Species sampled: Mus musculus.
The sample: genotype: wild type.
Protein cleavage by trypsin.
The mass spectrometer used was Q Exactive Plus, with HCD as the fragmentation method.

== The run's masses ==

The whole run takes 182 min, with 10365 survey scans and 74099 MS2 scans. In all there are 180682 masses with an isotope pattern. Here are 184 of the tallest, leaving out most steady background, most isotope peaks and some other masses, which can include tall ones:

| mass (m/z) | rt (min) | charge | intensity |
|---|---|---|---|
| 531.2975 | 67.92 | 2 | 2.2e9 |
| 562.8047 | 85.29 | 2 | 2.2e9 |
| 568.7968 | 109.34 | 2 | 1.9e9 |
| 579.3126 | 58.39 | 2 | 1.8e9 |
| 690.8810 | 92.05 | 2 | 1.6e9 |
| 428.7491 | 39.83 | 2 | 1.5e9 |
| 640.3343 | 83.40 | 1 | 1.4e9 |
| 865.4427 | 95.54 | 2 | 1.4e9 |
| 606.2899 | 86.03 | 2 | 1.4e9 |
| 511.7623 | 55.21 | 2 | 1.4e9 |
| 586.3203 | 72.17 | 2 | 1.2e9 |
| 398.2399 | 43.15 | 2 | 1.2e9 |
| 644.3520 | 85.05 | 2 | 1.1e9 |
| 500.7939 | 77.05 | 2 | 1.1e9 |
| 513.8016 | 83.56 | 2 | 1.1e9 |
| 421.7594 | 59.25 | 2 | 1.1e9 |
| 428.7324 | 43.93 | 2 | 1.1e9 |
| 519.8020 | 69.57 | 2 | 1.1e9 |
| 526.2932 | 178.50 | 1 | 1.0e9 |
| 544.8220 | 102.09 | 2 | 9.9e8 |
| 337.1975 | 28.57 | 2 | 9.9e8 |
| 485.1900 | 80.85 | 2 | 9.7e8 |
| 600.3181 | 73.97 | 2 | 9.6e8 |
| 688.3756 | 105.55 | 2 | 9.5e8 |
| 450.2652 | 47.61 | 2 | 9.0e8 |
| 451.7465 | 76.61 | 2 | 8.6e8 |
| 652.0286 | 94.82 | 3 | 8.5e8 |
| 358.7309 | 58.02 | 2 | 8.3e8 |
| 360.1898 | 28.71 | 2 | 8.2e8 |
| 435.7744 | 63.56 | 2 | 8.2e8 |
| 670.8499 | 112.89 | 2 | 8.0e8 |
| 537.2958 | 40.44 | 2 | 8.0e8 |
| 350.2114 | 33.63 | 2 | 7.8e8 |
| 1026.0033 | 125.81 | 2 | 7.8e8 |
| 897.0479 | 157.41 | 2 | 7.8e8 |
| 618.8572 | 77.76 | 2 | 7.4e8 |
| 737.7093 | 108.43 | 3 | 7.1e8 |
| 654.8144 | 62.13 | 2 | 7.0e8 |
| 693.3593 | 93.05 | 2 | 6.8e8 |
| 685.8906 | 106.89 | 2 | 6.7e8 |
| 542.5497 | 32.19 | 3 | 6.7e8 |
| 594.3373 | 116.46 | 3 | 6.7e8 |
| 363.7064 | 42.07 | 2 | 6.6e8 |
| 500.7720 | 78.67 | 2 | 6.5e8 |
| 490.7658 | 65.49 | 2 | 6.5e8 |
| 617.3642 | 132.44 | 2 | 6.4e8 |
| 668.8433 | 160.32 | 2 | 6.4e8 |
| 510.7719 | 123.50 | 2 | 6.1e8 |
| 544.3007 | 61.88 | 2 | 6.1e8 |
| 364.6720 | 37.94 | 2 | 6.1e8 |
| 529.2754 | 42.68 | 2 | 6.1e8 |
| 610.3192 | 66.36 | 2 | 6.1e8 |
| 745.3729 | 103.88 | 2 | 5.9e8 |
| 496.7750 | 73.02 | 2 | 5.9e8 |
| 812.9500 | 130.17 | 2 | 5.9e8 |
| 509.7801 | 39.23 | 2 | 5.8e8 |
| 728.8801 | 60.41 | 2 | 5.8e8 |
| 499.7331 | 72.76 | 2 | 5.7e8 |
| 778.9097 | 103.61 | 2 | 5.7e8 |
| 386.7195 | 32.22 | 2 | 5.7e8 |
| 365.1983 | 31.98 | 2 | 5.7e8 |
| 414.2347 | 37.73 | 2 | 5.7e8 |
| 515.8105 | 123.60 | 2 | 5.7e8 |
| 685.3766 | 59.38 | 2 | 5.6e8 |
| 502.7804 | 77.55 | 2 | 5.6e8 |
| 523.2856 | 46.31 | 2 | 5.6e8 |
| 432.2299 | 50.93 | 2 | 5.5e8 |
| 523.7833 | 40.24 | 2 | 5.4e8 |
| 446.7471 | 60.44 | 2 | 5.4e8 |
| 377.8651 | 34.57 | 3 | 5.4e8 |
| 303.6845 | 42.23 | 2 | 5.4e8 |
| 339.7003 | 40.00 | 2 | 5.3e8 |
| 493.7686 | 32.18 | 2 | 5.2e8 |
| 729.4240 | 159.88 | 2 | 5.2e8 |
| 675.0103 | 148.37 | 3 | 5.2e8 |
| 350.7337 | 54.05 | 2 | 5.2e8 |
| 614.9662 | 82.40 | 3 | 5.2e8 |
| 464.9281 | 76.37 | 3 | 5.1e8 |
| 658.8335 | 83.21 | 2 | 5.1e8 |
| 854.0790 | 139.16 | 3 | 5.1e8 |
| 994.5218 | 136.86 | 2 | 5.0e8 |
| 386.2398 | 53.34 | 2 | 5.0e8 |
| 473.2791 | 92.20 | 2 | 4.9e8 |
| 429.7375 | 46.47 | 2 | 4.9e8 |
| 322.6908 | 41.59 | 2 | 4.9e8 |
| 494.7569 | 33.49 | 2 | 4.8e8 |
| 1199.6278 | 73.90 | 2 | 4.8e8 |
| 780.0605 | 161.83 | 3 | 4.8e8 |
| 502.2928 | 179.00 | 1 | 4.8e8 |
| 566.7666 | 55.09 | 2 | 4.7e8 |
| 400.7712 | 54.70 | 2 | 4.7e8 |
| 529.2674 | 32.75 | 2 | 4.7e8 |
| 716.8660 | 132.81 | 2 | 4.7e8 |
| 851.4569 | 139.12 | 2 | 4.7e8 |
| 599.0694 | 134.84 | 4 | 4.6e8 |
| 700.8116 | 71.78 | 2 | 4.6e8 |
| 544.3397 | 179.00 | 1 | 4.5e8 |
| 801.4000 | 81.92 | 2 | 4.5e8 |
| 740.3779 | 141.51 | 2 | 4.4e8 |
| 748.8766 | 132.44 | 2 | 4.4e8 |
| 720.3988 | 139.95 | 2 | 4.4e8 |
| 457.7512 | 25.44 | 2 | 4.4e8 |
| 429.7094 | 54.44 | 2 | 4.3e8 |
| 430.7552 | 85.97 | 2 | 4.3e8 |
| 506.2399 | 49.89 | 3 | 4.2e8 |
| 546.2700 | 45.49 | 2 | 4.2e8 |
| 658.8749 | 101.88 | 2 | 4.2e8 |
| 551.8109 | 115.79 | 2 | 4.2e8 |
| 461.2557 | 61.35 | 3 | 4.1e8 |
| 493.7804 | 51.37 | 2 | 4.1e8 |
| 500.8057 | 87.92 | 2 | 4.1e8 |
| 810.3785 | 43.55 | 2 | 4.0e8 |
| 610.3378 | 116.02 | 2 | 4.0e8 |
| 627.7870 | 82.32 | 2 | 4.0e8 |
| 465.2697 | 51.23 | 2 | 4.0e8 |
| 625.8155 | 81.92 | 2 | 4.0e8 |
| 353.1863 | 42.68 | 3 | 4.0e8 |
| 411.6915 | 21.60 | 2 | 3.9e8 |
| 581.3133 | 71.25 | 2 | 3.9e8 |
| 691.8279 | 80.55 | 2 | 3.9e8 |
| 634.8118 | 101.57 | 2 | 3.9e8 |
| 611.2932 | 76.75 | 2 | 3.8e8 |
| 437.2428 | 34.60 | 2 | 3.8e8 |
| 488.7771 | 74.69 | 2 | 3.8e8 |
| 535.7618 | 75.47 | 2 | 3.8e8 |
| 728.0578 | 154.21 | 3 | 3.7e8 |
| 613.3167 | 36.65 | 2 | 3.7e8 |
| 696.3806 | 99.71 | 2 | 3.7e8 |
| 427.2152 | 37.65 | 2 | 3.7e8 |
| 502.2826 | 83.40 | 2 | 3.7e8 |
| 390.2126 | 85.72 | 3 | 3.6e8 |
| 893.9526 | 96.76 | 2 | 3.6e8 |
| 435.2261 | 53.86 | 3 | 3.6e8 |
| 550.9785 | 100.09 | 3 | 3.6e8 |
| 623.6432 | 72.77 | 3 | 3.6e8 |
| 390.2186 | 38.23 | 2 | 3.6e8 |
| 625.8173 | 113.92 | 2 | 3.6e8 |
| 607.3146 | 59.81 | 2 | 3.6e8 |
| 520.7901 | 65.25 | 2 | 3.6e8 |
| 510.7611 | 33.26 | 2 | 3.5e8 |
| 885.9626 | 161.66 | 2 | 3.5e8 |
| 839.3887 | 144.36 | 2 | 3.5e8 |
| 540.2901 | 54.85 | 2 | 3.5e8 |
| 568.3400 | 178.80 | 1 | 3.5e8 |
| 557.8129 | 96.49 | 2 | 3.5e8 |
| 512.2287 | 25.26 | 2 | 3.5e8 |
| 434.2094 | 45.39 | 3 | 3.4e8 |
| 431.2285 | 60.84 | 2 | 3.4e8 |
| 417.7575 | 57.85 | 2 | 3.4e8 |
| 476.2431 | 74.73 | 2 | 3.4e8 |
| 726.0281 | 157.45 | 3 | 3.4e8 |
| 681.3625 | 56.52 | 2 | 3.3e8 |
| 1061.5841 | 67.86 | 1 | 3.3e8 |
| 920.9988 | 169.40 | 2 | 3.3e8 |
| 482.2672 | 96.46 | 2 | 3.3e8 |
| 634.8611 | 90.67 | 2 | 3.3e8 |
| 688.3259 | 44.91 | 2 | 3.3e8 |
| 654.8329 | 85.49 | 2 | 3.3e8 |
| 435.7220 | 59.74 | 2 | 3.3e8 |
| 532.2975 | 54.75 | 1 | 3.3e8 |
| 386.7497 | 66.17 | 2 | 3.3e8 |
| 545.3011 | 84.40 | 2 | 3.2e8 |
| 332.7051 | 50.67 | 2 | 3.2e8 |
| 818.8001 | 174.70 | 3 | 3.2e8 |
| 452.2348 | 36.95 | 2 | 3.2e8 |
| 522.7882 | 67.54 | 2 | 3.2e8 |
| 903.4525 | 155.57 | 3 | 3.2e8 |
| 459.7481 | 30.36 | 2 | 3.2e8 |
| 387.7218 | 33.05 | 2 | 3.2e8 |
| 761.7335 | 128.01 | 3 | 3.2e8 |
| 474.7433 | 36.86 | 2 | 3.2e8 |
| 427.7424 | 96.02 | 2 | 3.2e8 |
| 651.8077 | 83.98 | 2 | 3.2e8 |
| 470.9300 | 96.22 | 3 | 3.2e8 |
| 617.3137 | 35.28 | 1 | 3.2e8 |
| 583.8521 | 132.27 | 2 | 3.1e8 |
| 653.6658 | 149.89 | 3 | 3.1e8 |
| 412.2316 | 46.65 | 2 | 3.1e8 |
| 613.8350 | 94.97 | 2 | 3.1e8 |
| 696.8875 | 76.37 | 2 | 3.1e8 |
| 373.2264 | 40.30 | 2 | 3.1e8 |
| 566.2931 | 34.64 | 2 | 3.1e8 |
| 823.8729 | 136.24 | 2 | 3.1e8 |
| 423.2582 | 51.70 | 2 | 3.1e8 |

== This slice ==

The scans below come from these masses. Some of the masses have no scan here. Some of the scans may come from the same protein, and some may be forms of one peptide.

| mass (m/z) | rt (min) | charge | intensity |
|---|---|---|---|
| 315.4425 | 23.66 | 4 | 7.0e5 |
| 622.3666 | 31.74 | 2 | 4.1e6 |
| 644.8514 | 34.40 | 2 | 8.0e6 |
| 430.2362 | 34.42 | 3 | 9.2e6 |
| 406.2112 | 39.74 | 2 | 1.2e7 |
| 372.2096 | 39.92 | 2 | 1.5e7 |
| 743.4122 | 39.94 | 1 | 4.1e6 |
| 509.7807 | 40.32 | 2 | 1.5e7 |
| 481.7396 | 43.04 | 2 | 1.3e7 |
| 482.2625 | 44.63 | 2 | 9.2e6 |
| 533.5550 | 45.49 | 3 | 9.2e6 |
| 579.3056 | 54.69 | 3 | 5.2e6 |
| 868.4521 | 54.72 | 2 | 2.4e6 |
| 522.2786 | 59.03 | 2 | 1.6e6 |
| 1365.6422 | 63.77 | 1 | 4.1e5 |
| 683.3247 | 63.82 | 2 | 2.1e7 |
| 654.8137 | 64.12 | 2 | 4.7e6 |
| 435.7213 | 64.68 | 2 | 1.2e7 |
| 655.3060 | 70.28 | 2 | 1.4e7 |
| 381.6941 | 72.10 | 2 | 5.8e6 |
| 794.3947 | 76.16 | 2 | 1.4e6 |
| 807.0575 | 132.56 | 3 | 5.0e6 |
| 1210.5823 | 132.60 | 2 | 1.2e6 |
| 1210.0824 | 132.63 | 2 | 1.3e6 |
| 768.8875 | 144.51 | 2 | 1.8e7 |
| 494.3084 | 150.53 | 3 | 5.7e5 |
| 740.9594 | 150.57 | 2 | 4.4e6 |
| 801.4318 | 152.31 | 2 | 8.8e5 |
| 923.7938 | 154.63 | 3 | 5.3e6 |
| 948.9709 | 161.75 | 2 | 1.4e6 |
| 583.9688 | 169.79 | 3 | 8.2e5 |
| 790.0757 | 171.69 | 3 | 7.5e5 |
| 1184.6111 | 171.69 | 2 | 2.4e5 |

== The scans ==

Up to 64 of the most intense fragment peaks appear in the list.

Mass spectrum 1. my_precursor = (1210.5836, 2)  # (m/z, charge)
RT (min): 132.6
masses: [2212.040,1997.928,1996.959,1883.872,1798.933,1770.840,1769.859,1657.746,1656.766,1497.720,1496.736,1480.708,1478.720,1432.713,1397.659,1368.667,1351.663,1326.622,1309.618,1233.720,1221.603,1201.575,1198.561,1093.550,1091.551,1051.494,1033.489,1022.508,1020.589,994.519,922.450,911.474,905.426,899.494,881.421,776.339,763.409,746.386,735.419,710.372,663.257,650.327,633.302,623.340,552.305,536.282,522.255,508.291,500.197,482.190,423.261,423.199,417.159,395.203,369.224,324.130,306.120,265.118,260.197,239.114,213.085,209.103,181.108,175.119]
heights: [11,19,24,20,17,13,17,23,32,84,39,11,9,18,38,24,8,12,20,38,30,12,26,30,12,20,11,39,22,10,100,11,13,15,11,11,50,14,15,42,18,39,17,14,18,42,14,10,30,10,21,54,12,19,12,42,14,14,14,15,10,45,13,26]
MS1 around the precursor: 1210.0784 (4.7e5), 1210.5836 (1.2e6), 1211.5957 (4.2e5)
Sequence: HADVLNLC(+57.02)VAQFEPDSAEYIK selected as M+1, probability 99%
Protein: Small ribosomal subunit protein mS22 (Mrps22, Q9CXW2)
Ion assignments:
922.450: y8
1497.720: b13
423.199: b4
763.409: b7
209.103: b2
710.372: y6
536.282: b5
324.130: b3
1022.508: b9
1496.736: y13
650.327: b6
1397.659: y12
1656.766: y14
1093.550: b10
500.197: internal-PDSAE
1221.603: b11
1198.561: y10
1996.959: y17
1368.667: b12
423.261: y3
1051.494: y9
1883.872: y16
395.203: a4
552.305: y4
633.302: b6-NH3
735.419: a7
306.120: b3-H2O
623.340: y5
260.197: y2
746.386: b7-NH3
181.108: a2
905.426: b8-H2O
1201.575: prec-NH3 2+
1326.622: y11
1033.489: y9-H2O
213.085: internal-PD
508.291: a5
994.519: a9
1478.720: y13-H2O

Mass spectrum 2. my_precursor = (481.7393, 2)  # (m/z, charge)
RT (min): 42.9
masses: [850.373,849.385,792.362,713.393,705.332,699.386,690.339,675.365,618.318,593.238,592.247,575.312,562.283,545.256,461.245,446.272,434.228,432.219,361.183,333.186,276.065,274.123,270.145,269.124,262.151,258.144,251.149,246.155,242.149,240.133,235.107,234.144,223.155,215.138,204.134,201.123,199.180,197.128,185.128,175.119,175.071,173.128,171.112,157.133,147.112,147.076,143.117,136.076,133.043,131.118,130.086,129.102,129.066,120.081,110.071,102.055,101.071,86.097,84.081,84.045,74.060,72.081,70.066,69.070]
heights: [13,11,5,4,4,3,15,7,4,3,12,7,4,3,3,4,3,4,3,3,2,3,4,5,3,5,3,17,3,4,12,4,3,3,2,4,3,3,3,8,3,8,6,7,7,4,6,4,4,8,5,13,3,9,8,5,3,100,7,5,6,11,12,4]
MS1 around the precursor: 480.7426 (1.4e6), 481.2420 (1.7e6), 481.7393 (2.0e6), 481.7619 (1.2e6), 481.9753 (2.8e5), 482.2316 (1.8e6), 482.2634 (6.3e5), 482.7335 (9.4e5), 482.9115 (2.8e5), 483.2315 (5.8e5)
Sequence: IGSLC(+57.02)ADAR, probability 99%
Protein: Myelin proteolipid protein (Plp1, P60202)
Ion assignments:
86.097: L/I immonium
246.155: y2
592.247: y5
849.385: y8
173.128: internal-SL-CO
175.119: y1
143.117: a2
171.112: b2
792.362: y7
258.144: b3
240.133: b3-H2O
432.219: y4
201.123: internal-SL
705.332: y6
133.043: C(cam) immonium
274.123: internal-LC(+57.02)
361.183: y3

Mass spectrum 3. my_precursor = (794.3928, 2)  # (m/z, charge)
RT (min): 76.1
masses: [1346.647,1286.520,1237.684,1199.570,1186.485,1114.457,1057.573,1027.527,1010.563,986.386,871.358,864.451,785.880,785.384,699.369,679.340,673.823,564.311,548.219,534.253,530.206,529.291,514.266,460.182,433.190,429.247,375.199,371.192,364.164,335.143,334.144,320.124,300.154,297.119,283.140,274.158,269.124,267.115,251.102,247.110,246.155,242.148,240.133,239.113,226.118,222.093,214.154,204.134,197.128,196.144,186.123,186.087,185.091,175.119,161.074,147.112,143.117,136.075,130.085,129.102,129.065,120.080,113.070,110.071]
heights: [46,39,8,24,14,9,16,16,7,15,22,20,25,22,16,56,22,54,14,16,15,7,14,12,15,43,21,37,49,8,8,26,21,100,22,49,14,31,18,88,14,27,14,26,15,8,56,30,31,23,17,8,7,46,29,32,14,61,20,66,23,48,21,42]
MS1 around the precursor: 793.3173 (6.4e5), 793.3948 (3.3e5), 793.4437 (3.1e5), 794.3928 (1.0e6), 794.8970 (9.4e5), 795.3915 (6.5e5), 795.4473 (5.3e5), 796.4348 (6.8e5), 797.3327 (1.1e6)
Sequence: QIFGDYK(+57.02)TTIC(+57.02)GK, probability 90%
Protein: Myelin proteolipid protein (Plp1, P60202)
Ion assignments:
129.102: y1-H2O
136.075: Y immonium
214.154: a2
679.340: y6
364.164: y3
120.080: F immonium
1346.647: y11
147.112: y1
204.134: y2
242.148: b2
320.124: internal-FGD
785.880: prec-NH3 2+
1199.570: y10
673.823: y11 2+
785.384: prec-H2O 2+
130.085: y1-NH3
864.451: y7
186.123: y2-H2O
1027.527: y8
514.266: y8 2+

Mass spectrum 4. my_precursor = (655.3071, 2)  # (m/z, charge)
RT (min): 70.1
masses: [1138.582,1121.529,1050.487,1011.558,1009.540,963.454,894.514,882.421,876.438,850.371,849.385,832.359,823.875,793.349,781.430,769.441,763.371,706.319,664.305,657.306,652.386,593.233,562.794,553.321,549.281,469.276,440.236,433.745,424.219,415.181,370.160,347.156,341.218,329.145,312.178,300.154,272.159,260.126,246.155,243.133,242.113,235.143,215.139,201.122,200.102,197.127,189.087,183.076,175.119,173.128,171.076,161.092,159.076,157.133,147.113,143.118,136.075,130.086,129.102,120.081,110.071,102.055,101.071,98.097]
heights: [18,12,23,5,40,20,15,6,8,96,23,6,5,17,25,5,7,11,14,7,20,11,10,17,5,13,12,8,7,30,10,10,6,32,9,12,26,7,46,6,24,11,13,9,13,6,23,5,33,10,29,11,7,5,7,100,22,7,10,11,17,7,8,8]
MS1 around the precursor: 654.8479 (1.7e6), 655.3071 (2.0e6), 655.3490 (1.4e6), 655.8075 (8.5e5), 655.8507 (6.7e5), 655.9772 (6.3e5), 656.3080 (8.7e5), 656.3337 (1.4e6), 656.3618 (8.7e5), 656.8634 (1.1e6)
Sequence: no confident match

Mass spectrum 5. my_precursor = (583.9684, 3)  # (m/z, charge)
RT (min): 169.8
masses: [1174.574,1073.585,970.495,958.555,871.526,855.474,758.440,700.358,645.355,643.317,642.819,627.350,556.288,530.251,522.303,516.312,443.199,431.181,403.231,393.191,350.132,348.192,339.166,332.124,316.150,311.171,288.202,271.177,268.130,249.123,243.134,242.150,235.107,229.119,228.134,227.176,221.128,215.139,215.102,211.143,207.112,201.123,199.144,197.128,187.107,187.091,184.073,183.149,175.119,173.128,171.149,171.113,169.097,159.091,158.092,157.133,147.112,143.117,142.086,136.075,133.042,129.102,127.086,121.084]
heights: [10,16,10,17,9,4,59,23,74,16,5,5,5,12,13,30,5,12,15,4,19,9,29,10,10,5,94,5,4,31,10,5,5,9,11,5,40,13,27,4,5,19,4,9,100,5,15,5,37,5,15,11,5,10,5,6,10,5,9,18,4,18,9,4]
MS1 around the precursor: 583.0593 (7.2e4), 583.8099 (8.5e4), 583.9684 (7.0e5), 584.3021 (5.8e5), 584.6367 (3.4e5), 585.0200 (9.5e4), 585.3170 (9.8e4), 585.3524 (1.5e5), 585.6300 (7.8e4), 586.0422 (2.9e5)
Sequence: DVFSDLDSLIELDLR, probability 99%
Protein: Isoform 2 of Leucine-rich repeat LGI family member 2 (Lgi2, Q8K4Z0-2)
Ion assignments:
187.107: a2
288.202: y2
645.355: y5
758.440: y6
175.119: y1
516.312: y4
215.102: b2
201.123: internal-SL
350.132: internal-FSD
958.555: y8
1073.585: y9
403.231: y3
215.139: internal-IE-CO
332.124: internal-FSD-H2O
316.150: internal-SDL
243.134: internal-IE
229.119: internal-DL
871.526: y7
627.350: y5-H2O
227.176: internal-LI
173.128: internal-SL-CO
271.177: y2-NH3
207.112: internal-FS-CO
158.092: y1-NH3
235.107: internal-FS

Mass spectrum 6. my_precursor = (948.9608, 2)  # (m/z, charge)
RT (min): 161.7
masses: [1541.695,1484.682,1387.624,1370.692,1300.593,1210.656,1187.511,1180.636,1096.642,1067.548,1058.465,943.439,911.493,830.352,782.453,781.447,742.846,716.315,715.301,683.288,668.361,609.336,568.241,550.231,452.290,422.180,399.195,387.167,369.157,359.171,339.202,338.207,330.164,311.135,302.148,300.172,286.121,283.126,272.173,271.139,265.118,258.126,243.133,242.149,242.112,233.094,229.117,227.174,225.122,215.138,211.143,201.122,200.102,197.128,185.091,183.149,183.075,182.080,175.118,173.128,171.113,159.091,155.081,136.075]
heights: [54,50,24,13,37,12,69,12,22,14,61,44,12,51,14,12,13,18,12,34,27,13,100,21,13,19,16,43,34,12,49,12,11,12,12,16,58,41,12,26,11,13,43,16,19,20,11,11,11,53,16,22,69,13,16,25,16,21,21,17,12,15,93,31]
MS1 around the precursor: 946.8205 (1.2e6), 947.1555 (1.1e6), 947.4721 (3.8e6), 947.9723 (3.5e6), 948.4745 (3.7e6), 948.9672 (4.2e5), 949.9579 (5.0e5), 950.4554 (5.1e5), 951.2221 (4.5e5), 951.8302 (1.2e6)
Sequence: ELLGPSLEDLFNFC(+57.02)SR, probability 99%
Protein: Casein kinase I isoform delta (Csnk1d, Q9DC28) (or a close relative)
Ion assignments:
1187.511: y9
1058.465: y8
1541.695: y13
215.138: a2
830.352: y6
1484.682: y12
943.439: y7
243.133: b2
1300.593: y10
683.288: y5
1387.624: y11
175.118: y1
242.112: internal-GPS
422.180: y3
1067.548: b10
742.846: y12 2+
338.207: b3-H2O
330.164: internal-SLE
225.122: b2-H2O

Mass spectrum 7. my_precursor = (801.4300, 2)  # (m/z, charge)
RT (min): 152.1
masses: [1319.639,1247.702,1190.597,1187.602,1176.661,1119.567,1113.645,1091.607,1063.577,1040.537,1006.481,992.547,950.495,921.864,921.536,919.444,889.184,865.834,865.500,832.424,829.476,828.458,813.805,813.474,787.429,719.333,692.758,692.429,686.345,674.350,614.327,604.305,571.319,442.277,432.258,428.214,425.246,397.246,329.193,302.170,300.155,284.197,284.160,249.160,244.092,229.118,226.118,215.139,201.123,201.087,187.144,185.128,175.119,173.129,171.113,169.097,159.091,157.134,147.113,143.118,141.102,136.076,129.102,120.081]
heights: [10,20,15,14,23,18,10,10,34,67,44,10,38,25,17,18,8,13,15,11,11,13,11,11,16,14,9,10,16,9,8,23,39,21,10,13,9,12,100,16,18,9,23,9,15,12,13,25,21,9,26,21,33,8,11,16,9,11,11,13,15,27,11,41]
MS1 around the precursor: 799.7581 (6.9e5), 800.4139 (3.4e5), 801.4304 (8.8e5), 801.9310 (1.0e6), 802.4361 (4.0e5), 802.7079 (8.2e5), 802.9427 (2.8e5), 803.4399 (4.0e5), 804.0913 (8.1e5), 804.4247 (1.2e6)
Sequence: TLSLFPDTLLGDPGR, probability 99%
Protein: Potassium voltage-gated channel subfamily A member 6 (Kcna6, Q61923)
Ion assignments:
329.193: y3
1040.537: y10
120.081: F immonium
175.119: y1
187.144: a2
215.139: b2
284.160: b3-H2O
302.170: b3
1187.602: y11
828.458: y8
397.246: b4-H2O
284.197: internal-LLG
614.327: y6

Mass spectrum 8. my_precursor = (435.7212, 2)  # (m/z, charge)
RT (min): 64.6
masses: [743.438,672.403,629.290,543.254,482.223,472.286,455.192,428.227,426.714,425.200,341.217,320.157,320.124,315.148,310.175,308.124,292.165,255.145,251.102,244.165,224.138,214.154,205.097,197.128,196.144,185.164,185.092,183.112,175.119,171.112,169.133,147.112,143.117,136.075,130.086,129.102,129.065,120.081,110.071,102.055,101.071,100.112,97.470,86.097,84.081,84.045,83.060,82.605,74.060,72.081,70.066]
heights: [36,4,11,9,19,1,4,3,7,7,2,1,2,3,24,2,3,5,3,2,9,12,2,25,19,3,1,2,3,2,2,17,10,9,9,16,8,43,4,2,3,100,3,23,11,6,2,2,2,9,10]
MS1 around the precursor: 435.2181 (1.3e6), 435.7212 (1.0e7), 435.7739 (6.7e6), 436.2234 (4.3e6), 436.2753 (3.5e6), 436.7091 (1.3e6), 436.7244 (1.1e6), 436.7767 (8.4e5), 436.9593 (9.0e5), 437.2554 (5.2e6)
Compared with scan 3, this peptide measures about 717.34 Da lighter. The peaks in common include that scan's y1. Moved by the same mass, divided by the ion's charge: that scan's y8 to 310.175 (y2 here), y10 to 482.223 (y4 here), y11 to 629.290 (y5 here), y11 2+ to 315.148 (y5 2+ here).
Sequence: QIFGDYK, probability 99%
Protein: Myelin proteolipid protein (Plp1, P60202)
Ion assignments:
120.081: F immonium
310.175: y2
86.097: L/I immonium
482.223: y4
147.112: y1
129.102: y1-H2O
214.154: a2
629.290: y5
84.081: K-NH3 immonium
543.254: b5-H2O
136.075: Y immonium
224.138: b2-H2O
130.086: y1-NH3
426.714: prec-H2O 2+
425.200: y3
84.045: Q-NH3 immonium
101.071: a1
315.148: y5 2+
292.165: y2-H2O
428.227: b4-H2O
320.124: internal-FGD
205.097: internal-FG

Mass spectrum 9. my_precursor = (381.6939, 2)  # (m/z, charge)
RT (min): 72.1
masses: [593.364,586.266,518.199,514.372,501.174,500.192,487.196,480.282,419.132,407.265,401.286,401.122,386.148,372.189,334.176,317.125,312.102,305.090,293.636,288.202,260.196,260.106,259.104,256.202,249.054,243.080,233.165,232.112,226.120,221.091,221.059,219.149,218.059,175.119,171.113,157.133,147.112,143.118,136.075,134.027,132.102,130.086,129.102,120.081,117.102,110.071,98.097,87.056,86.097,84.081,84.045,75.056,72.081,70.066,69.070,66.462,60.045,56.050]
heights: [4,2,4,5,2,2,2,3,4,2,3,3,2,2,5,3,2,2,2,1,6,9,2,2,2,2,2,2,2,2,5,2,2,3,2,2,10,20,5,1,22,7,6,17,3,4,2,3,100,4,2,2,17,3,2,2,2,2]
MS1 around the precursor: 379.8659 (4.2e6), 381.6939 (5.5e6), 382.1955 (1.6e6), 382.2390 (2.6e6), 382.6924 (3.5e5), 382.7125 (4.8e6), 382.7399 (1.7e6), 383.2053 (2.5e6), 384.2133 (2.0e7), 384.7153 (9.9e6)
Sequence: VC(+57.02)GSNLL, probability 85%
Protein: Myelin proteolipid protein (Plp1, P60202)
Ion assignments:
86.097: L/I immonium
132.102: y1
72.081: V immonium
260.106: b2
419.132: internal-C(+57.02)GSN
518.199: b5
87.056: N immonium
317.125: b3
218.059: internal-C(+57.02)G
60.045: S immonium
232.112: a2
386.148: b4-H2O
500.192: b5-H2O
372.189: internal-GSNL
259.104: internal-GSN
305.090: internal-C(+57.02)GS
501.174: b5-NH3

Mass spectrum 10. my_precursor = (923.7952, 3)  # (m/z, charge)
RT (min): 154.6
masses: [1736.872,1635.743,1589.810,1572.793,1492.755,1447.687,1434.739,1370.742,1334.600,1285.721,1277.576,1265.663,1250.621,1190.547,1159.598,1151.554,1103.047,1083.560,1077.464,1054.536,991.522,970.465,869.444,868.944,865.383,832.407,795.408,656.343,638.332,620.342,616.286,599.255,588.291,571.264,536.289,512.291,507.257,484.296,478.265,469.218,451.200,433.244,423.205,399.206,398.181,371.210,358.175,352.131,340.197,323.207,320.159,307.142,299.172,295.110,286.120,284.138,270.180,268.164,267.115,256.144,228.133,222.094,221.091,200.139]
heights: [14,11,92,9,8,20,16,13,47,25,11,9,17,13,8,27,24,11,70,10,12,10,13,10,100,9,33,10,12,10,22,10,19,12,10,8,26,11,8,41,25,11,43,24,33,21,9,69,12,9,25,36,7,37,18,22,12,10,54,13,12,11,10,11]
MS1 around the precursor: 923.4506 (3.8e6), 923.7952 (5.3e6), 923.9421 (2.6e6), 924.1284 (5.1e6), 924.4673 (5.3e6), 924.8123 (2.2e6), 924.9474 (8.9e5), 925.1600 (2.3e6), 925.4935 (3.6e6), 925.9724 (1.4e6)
Sequence: MYGVLPWNAFPGK(+58.01)VC(+57.02)GSNLLSIC(+57.02)K, probability 35%
Protein: Myelin proteolipid protein (Plp1, P60202), if the peptide is right
Ion assignments:
352.131: b3
267.115: a2
423.205: a4
469.218: internal-PWNA
295.110: b2
307.142: y2
398.181: internal-PWN
1151.554: y10
507.257: y4
320.159: internal-YGV
451.200: b4
616.286: internal-PWNAF
1250.621: y11
270.180: internal-GVL
991.522: y9
433.244: internal-YGVL
620.342: y5
1572.793: y14-H2O

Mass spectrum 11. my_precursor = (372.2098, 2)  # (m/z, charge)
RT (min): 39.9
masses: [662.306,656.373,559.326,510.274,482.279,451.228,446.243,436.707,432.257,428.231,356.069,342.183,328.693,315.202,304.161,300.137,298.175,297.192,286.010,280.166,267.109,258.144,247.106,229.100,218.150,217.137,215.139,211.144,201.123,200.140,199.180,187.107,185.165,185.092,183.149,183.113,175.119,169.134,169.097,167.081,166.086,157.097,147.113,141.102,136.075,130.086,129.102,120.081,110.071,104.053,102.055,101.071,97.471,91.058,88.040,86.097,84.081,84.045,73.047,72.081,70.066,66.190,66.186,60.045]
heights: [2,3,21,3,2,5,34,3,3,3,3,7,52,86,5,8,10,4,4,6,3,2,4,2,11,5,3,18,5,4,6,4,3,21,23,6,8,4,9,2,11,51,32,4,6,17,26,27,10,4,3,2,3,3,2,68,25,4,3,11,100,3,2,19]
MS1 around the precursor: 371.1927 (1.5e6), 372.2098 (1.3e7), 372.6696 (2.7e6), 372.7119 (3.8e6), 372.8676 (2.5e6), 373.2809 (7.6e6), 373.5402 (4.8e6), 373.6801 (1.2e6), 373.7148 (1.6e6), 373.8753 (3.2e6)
Sequence: SPLMPAK, probability 99%
Protein: Myelin-associated oligodendrocyte basic protein (Mobp, Q9D2P8)
Ion assignments:
70.066: P immonium
315.202: y3
86.097: L/I immonium
328.693: y6 2+
157.097: a2
446.243: y4
147.113: y1
129.102: y1-H2O
84.081: K-NH3 immonium
183.149: internal-PL-CO
185.092: b2
559.326: y5
60.045: a1
211.144: internal-PL
130.086: y1-NH3
218.150: y2
298.175: b3
169.097: internal-PA
300.137: internal-MPA
342.183: internal-PLM
280.166: y5 2+
201.123: y2-NH3
297.192: y3-H2O
141.102: internal-PA-CO
104.053: M immonium
200.140: y2-H2O
656.373: y6
510.274: internal-PLMPA
428.231: y4-H2O
229.100: internal-MP
167.081: b2-H2O

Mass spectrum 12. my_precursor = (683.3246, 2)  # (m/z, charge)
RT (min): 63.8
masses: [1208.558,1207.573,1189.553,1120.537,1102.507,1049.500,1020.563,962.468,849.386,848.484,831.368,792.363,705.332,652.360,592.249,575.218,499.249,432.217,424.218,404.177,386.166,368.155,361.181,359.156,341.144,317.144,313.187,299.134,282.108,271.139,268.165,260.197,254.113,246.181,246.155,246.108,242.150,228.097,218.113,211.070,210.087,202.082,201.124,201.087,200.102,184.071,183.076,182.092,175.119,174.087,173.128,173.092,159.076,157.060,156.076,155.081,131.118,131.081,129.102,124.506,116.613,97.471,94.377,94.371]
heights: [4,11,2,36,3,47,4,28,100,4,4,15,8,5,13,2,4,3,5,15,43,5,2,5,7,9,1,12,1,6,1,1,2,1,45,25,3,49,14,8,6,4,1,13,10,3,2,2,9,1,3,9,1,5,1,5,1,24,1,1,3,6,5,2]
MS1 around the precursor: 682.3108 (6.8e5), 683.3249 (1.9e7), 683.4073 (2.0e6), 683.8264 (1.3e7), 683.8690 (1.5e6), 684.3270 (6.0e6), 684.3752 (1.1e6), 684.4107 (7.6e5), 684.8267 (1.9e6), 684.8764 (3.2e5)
Relative to scan 2, this peptide measures about 403.17 Da heavier. Shared peaks include scan 2's y1, y2, y3, y4, y5, y6, y7 and y8.
Sequence: (+57.02)-TSASIGSLC(+57.02)ADAR, probability 90%
Protein: Myelin proteolipid protein (Plp1, P60202)
Ion assignments:
849.386: y8
228.097: b2-H2O
1049.500: y10
246.155: y2
386.166: b4-H2O
1120.537: y11
962.468: y9
246.108: b2
131.081: a1
792.363: y7
404.177: b4
218.113: a2
592.249: y5
299.134: b3-H2O
1207.573: y12
175.119: y1
317.144: b3
705.332: y6
499.249: b5-H2O
831.368: y8-H2O
432.217: y4
173.128: internal-SI-CO
361.181: y3
575.218: y5-NH3
1189.553: y12-H2O
201.124: internal-SI
159.076: b1

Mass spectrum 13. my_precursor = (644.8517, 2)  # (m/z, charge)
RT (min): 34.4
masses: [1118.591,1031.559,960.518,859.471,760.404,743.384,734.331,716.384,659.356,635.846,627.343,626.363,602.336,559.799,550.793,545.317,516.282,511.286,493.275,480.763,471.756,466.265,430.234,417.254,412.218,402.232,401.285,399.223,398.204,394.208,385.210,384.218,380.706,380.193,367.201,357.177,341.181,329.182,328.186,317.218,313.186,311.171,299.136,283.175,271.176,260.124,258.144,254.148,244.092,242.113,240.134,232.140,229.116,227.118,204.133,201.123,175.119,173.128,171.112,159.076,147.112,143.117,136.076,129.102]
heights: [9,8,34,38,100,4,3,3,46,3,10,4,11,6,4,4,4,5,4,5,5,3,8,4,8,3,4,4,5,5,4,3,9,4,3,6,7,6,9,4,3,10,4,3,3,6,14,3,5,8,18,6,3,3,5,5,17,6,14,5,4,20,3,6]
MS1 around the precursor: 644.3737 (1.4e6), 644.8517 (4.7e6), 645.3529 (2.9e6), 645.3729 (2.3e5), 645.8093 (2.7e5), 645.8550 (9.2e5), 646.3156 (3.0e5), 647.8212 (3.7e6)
Sequence: GLSATVTGGQK(+57.02)GR, probability 90%
Protein: Myelin proteolipid protein (Plp1, P60202)
Ion assignments:
760.404: y7
659.356: y6
859.471: y8
960.518: y9
143.117: a2
240.134: b3-H2O
175.119: y1
171.112: b2
258.144: b3
602.336: y5
311.171: b4-H2O
1118.591: y11
380.706: y7 2+
242.113: internal-SAT-H2O
430.234: b5
1031.559: y10
412.218: b5-H2O
173.128: internal-LS-CO
559.799: y11 2+
260.124: internal-SAT
329.182: b4
232.140: y2
480.763: y9 2+
511.286: b6-H2O
201.123: internal-LS
159.076: internal-SA
471.756: y9-H2O 2+
516.282: y10 2+
550.793: y11-H2O 2+
417.254: y3
743.384: y7-NH3
545.317: y4
402.232: a5
635.846: prec-H2O 2+

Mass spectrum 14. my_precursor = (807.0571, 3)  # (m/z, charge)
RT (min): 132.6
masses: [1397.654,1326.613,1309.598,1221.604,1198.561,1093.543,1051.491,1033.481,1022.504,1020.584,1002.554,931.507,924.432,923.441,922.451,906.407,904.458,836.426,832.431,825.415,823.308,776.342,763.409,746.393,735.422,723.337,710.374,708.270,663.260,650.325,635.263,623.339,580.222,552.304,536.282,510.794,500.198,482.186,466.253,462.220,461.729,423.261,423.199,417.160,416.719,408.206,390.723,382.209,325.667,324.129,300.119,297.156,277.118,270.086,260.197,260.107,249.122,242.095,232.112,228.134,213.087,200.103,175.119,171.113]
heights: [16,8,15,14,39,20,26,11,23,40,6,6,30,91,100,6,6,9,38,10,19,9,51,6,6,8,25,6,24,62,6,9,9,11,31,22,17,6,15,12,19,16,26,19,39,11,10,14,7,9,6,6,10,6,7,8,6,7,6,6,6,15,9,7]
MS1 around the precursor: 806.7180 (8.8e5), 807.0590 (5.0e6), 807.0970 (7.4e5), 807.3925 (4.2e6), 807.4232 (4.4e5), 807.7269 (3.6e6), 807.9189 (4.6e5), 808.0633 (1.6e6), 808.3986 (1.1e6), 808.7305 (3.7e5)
Sequence: HADVLNLC(+57.02)VAQFEPDSAEYIK, probability 99%
Protein: Small ribosomal subunit protein mS22 (Mrps22, Q9CXW2)
Ion assignments:
922.451: y8
923.441: b8
650.325: b6
763.409: b7
1198.561: y10
536.282: b5
423.199: b4
1051.491: y9
710.374: y6
663.260: internal-PDSAEY
1022.504: b9
1093.543: b10
461.729: y8 2+
500.198: internal-PDSAE
1397.654: y12
423.261: y3
1309.598: y11-NH3
200.103: internal-AQ
382.209: b7 2+
1221.604: b11
462.220: b8 2+
552.304: y4
1033.481: y9-H2O
277.118: internal-FE
324.129: b3
623.339: y5
260.107: internal-C(+57.02)V
1326.613: y11
260.197: y2
325.667: b6 2+
171.113: internal-VA
300.119: internal-PDS
232.112: internal-C(+57.02)V-CO
906.407: b8-NH3
249.122: internal-FE-CO
228.134: internal-LN
213.087: internal-PD

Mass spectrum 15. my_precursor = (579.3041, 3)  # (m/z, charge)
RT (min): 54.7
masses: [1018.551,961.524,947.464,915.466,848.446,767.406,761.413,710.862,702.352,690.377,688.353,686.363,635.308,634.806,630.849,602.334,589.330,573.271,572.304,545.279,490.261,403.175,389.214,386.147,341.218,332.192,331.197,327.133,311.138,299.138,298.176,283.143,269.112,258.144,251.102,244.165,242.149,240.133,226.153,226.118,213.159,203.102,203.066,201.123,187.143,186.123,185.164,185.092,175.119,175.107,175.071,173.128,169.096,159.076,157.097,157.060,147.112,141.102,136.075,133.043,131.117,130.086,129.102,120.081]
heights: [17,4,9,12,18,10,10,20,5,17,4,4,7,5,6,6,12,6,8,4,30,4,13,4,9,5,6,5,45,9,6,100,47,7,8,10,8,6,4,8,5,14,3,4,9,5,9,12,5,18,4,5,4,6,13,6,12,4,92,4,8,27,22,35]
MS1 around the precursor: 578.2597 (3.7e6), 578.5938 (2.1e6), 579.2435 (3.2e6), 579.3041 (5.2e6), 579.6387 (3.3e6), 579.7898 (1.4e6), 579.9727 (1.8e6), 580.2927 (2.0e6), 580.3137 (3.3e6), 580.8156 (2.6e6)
Sequence: TTIC(+57.02)GK(+57.02)GLSATVTGGQK, probability 90%
Protein: Myelin proteolipid protein (Plp1, P60202)
Ion assignments:
490.261: y5
130.086: y1-NH3
129.102: y1-H2O
710.862: y14 2+
848.446: y9
175.107: a2
1018.551: y11
690.377: y7
203.102: b2
389.214: y4
589.330: y6
147.112: y1
185.092: b2-H2O
761.413: y8
767.406: y15 2+
572.304: y6-NH3
258.144: y2-NH3
630.849: y13 2+
298.176: b3-H2O
602.334: y12 2+
702.352: y14-NH3 2+
332.192: y3
133.043: C(cam) immonium
961.524: y10
403.175: internal-C(+57.02)GK(+57.02)

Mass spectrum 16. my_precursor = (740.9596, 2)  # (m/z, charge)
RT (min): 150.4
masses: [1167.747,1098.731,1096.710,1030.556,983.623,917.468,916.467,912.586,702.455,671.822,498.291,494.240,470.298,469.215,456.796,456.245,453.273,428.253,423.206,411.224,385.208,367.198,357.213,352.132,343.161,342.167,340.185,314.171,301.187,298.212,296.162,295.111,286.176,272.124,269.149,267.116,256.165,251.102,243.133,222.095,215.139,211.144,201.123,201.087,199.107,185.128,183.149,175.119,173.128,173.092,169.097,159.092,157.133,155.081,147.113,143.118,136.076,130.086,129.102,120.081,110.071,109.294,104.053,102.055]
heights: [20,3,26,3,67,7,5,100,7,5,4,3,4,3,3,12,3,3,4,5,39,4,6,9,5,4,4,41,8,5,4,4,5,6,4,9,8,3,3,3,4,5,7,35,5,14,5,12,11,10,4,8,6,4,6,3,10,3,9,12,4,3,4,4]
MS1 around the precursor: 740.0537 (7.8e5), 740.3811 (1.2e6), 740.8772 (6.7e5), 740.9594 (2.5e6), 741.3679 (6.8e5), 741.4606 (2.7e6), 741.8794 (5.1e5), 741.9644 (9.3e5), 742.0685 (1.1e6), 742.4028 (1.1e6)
Sequence: AEIAIAPLTITLVR, probability 99%
Protein: Glutamate receptor 4 (Gria4, Q9Z2W8)
Ion assignments:
912.586: y8
983.623: y9
314.171: b3
385.208: b4
201.087: b2
1096.710: y10
1167.747: y11
185.128: internal-IA
175.119: y1
173.092: a2
256.165: internal-AIA
702.455: y6
357.213: a4
157.133: internal-IA-CO
183.149: internal-PL-CO
211.144: internal-PL
298.212: internal-IAI
286.176: a3
215.139: internal-LT
498.291: b5
470.298: a5
296.162: b3-H2O
102.055: E immonium
169.097: internal-AP
367.198: b4-H2O
243.133: internal-EI
456.796: y8 2+

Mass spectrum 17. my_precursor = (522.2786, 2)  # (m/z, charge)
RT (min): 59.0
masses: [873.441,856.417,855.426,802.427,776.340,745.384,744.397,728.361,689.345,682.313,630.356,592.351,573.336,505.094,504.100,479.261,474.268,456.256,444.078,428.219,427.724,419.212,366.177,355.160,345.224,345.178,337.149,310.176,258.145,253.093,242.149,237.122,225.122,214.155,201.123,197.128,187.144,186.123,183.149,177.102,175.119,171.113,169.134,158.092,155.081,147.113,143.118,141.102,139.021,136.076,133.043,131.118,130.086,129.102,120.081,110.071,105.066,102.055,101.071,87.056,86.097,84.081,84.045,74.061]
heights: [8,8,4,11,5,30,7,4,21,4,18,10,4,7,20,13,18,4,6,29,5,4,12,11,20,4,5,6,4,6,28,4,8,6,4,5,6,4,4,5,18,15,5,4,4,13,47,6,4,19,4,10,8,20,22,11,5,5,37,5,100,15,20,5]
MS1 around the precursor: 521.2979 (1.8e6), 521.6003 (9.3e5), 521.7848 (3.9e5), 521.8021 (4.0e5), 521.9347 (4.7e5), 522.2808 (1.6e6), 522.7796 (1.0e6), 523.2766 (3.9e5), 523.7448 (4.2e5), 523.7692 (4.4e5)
Sequence: GLQN(+0.98)GVEGLR, probability 99%
Protein: L-2-hydroxyglutarate dehydrogenase, mitochondrial (L2hgdh, Q91YP0)
Ion assignments:
86.097: L/I immonium
143.118: a2
101.071: Q immonium
745.384: y7
428.219: y8-H2O 2+
242.149: internal-LQ
84.045: E-H2O immonium
345.224: y3
474.268: y4
630.356: y6
175.119: y1
171.113: b2
873.441: y8
856.417: y8-NH3
214.155: internal-LQ-CO
102.055: E immonium
456.256: y4-H2O
158.092: y1-NH3
573.336: y5
728.361: y7-NH3
855.426: y8-H2O

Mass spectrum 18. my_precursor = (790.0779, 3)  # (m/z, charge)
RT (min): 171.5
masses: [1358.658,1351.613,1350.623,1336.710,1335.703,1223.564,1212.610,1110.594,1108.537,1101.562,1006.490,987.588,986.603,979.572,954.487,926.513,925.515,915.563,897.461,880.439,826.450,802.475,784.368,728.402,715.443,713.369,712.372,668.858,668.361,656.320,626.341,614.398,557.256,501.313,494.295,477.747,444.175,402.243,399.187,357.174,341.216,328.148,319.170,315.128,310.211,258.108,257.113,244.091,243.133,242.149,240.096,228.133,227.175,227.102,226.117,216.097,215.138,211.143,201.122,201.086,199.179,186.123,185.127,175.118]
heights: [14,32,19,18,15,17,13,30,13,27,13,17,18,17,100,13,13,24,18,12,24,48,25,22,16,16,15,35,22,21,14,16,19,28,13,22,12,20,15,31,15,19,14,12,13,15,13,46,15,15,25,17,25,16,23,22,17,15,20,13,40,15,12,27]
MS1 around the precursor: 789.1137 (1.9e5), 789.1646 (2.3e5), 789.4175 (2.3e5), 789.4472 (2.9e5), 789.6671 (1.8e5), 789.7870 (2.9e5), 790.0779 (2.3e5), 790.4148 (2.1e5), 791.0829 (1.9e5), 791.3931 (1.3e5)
Sequence: NEAELVQLIEQFPESFFTVK, probability 99%
Protein: Transcription termination factor 2, mitochondrial (Mterf2, Q8BKY8)
Ion assignments:
954.487: y8
244.091: b2
1101.562: y9
477.747: y8 2+
728.402: y6
216.097: a2
656.320: b6
557.256: b5
897.461: b8
341.216: internal-LVQ
1358.658: y11
494.295: y4
444.175: b4
880.439: b8-NH3
315.128: b3

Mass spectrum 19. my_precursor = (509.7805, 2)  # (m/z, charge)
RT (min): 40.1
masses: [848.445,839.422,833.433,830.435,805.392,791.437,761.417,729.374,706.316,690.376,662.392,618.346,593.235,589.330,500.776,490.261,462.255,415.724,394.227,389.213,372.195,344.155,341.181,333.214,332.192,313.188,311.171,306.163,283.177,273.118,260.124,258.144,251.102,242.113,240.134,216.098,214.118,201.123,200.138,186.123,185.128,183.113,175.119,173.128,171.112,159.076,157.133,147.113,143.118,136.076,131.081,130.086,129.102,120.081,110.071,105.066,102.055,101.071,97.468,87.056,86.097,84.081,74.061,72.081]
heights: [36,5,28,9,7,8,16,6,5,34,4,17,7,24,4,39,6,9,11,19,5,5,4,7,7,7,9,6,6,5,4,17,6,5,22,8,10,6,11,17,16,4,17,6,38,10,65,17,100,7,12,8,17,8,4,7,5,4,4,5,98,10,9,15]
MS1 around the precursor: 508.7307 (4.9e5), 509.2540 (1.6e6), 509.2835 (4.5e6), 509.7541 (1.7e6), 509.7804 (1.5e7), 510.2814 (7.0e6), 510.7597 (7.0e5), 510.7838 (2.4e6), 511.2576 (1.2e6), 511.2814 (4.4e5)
Relative to scan 13, the neutral mass is about 270.14 Da lighter. Shared peaks include that scan's b2 and b3. Moved by the same mass: scan 13's y3 to 147.113 (y1 here), y5 to 332.192 (y3 here), y6 to 389.213 (y4 here), y7 to 490.261 (y5 here), y8 to 589.330 (y6 here).
Sequence: GLSATVTGGQK, probability 99%
Protein: Myelin proteolipid protein (Plp1, P60202)
Ion assignments:
143.118: a2
86.097: L/I immonium
490.261: y5
171.112: b2
848.445: y9
690.376: y7
589.330: y6
240.134: b3-H2O
389.213: y4
147.113: y1
129.102: y1-H2O
258.144: b3
761.417: y8
72.081: V immonium
131.081: internal-SA-CO
84.081: K-NH3 immonium
159.076: internal-SA
830.435: y9-H2O
415.724: y9-H2O 2+
74.061: T immonium
311.171: b4-H2O
216.098: internal-TGG
130.086: y1-NH3
332.192: y3
201.123: internal-LS
173.128: internal-LS-CO
344.155: internal-TGGQ
242.113: internal-SAT-H2O
260.124: internal-SAT
101.071: Q immonium
183.113: internal-LS-H2O
500.776: prec-H2O 2+

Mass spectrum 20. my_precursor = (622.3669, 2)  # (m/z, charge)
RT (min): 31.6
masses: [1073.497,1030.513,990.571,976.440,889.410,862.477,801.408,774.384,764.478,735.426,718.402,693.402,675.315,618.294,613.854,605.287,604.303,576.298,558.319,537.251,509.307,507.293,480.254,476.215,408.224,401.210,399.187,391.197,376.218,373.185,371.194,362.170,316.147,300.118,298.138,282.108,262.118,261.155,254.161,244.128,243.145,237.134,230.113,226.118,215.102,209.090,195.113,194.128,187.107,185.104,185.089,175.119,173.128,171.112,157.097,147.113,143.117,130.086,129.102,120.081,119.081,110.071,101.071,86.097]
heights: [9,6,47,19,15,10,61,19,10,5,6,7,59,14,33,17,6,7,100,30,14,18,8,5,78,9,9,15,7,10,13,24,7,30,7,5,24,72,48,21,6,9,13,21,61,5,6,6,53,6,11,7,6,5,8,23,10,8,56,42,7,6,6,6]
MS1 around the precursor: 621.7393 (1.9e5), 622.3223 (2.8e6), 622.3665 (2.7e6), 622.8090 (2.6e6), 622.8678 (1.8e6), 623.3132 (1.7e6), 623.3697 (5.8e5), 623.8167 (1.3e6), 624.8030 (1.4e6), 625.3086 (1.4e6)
Sequence: PRPEVRPPPAK, probability 65%
Protein: Myelin-associated oligodendrocyte basic protein (Mobp, Q9D2P8), if the peptide is right
Ion assignments:
129.102: y1-H2O
254.161: b2
990.571: y9
613.854: prec-NH3 2+
147.113: y1
509.307: y5
764.478: y7
237.134: b2-NH3
130.086: y1-NH3
480.254: b4
718.402: b6-NH3
735.426: b6

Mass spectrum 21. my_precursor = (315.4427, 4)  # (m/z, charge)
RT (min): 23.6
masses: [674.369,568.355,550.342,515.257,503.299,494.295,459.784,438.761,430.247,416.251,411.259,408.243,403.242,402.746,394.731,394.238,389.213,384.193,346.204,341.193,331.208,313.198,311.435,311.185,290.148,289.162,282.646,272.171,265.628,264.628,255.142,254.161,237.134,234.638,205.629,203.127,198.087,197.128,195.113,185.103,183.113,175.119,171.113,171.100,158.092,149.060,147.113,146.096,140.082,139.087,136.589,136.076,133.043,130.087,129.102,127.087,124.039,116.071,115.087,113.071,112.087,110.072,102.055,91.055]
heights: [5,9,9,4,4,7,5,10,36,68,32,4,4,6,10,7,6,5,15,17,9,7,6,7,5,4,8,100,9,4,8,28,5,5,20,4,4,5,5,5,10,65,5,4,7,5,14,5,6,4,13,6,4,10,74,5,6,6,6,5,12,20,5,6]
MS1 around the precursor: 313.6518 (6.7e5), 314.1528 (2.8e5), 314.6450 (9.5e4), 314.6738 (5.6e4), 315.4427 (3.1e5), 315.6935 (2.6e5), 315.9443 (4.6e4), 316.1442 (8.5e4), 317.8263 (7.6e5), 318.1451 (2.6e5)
Sequence: PRSPPRPAKPR, probability 99%
Protein: Myelin-associated oligodendrocyte basic protein (Mobp, Q9D2P8)
Ion assignments:
272.171: y2
175.119: y1
430.247: b8 2+
411.259: y7 2+
254.161: b2
341.193: b3
346.204: b6 2+
136.589: y2 2+
112.087: R-NH3 immonium
394.731: b7 2+
568.355: y5
550.342: internal-PRPAK
255.142: y2-NH3
313.198: a3
494.295: b9 2+
158.092: y1-NH3
311.185: prec-NH3 4+
402.746: y7-NH3 2+
311.435: prec-NH3 4+ iso1
674.369: b6-NH3
459.784: y8 2+
195.113: internal-PP
237.134: b2-NH3
171.100: b3 2+
503.299: y9 2+

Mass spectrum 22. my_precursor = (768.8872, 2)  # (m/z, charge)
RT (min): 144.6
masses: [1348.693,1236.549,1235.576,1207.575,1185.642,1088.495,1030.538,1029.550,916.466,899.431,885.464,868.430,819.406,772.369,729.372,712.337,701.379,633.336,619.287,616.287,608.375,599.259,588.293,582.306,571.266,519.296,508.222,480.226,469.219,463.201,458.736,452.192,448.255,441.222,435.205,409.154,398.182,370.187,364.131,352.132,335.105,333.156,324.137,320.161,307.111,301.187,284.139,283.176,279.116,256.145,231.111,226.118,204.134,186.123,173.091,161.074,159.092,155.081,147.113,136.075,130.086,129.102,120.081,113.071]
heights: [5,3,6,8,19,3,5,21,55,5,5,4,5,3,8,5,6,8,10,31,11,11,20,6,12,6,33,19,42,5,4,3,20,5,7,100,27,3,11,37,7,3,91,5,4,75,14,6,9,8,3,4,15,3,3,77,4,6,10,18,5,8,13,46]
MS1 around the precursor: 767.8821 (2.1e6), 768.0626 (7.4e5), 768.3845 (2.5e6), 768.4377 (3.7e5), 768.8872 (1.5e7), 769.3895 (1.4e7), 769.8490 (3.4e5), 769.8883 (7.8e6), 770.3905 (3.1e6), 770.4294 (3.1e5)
Sequence: (+57.02)-MYGVLPWNAFPGK, probability 85%
Protein: Myelin proteolipid protein (Plp1, P60202)
Ion assignments:
409.154: b3
324.137: a2
161.074: a1
301.187: y3
916.466: y8
469.219: internal-PWNA
352.132: b2
508.222: b4
616.287: internal-PWNAF
398.182: internal-PWN
1029.550: y9
448.255: y4
480.226: a4
1185.642: y11
136.075: Y immonium
204.134: y2
284.139: internal-PW
120.081: F immonium
147.113: y1
256.145: internal-PW-CO
633.336: y6
129.102: y1-H2O
519.296: y5
155.081: internal-PG
283.176: y3-H2O
819.406: y7
1348.693: y12
320.161: internal-YGV
130.086: y1-NH3
159.092: W immonium
458.736: y8 2+
333.156: internal-NAF
186.123: y2-H2O

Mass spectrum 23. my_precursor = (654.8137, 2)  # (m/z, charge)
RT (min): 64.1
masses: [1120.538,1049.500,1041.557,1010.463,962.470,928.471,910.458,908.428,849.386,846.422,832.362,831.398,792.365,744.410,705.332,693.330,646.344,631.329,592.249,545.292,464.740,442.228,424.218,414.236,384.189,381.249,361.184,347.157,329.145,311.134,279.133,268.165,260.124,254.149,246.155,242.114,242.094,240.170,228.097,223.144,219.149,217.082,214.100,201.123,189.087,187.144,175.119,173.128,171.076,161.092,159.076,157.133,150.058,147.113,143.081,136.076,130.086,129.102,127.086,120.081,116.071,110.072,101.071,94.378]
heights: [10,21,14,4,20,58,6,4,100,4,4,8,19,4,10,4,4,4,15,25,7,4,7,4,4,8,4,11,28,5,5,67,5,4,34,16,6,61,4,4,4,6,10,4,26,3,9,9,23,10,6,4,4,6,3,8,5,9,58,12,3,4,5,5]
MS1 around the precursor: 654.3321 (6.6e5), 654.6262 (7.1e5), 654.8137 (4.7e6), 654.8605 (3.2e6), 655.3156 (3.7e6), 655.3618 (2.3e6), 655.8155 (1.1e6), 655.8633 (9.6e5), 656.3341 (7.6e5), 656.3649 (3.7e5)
Against scan 12, the neutral mass is about 57.02 Da lighter. The peaks in common include that scan's y3, y5, y6, y7, y8, y9, y10 and y11. Moved by the same mass: scan 12's b2 to 189.087, b3 to 260.124, b4 to 347.157.
Sequence: TSASIGSLC(+57.02)ADAR, probability 99%
Protein: Myelin proteolipid protein (Plp1, P60202)
Ion assignments:
849.386: y8
246.155: y2
329.145: b4-H2O
189.087: b2
171.076: b2-H2O
1049.500: y10
962.470: y9
792.365: y7
242.114: b3-H2O
592.249: y5
347.157: b4
705.332: y6
1120.538: y11
161.092: a2
175.119: y1
173.128: internal-SI-CO
159.076: internal-SA
260.124: b3
361.184: y3
442.228: b5-H2O
201.123: internal-SI
832.362: y8-NH3

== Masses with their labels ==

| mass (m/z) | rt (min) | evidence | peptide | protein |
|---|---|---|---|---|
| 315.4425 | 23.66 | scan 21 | PRSPPRPAKPR | Mobp |
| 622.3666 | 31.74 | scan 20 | PRPEVRPPPAK (uncertain) | Mobp, if the peptide is right |
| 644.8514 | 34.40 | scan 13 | GLSATVTGGQK(+57.02)GR | Plp1 |
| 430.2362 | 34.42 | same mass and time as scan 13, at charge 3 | GLSATVTGGQK(+57.02)GR | Plp1 |
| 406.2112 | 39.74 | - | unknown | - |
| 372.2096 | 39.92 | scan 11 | SPLMPAK | Mobp |
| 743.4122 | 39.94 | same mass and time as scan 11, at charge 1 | SPLMPAK | Mobp |
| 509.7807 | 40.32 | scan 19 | GLSATVTGGQK | Plp1 |
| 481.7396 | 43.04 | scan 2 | IGSLC(+57.02)ADAR | Plp1 |
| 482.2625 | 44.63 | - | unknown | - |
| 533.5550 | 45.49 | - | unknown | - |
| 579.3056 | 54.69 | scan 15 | TTIC(+57.02)GK(+57.02)GLSATVTGGQK | Plp1 |
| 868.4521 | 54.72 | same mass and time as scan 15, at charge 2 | TTIC(+57.02)GK(+57.02)GLSATVTGGQK | Plp1 |
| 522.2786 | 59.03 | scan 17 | GLQN(+0.98)GVEGLR | L2hgdh |
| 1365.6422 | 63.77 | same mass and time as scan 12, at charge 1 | (+57.02)-TSASIGSLC(+57.02)ADAR | Plp1 |
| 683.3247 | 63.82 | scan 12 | (+57.02)-TSASIGSLC(+57.02)ADAR | Plp1 |
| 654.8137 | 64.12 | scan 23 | TSASIGSLC(+57.02)ADAR | Plp1 |
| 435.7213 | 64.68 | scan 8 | QIFGDYK | Plp1 |
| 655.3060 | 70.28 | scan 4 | unknown | - |
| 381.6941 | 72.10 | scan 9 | VC(+57.02)GSNLL | Plp1 |
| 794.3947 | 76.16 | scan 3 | QIFGDYK(+57.02)TTIC(+57.02)GK | Plp1 |
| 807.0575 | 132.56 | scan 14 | HADVLNLC(+57.02)VAQFEPDSAEYIK | Mrps22 |
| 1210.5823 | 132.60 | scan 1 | HADVLNLC(+57.02)VAQFEPDSAEYIK selected as M+1 | Mrps22 |
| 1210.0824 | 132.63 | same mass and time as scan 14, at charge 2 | HADVLNLC(+57.02)VAQFEPDSAEYIK | Mrps22 |
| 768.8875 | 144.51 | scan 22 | (+57.02)-MYGVLPWNAFPGK | Plp1 |
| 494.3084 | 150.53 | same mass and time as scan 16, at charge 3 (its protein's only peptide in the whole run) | AEIAIAPLTITLVR | Gria4 (rests on one peptide) |
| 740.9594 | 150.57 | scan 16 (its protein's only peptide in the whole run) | AEIAIAPLTITLVR | Gria4 (rests on one peptide) |
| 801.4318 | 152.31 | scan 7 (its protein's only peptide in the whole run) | TLSLFPDTLLGDPGR | Kcna6 (rests on one peptide) |
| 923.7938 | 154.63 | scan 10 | MYGVLPWNAFPGK(+58.01)VC(+57.02)GSNLLSIC(+57.02)K (only a guess) | Plp1, if the peptide is right |
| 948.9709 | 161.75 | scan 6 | ELLGPSLEDLFNFC(+57.02)SR | Csnk1d (or a close relative) |
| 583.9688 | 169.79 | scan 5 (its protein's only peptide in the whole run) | DVFSDLDSLIELDLR | Lgi2 (rests on one peptide) |
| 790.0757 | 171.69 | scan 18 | NEAELVQLIEQFPESFFTVK | Mterf2 |
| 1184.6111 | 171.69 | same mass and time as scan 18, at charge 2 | NEAELVQLIEQFPESFFTVK | Mterf2 |

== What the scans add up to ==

- Scans 2, 3, 8, 9, 12, 13, 15, 19, 22 and 23: 9 peptides of Myelin proteolipid protein (Plp1, P60202). These scans cover residues 99-124 and 193-225 of its 277 residues. Scan 10 may belong here too.
- Scans 11 and 21: 2 peptides of Myelin-associated oligodendrocyte basic protein (Mobp, Q9D2P8). These scans cover residues 98-115 of its 170 residues. Scan 20 may belong here too.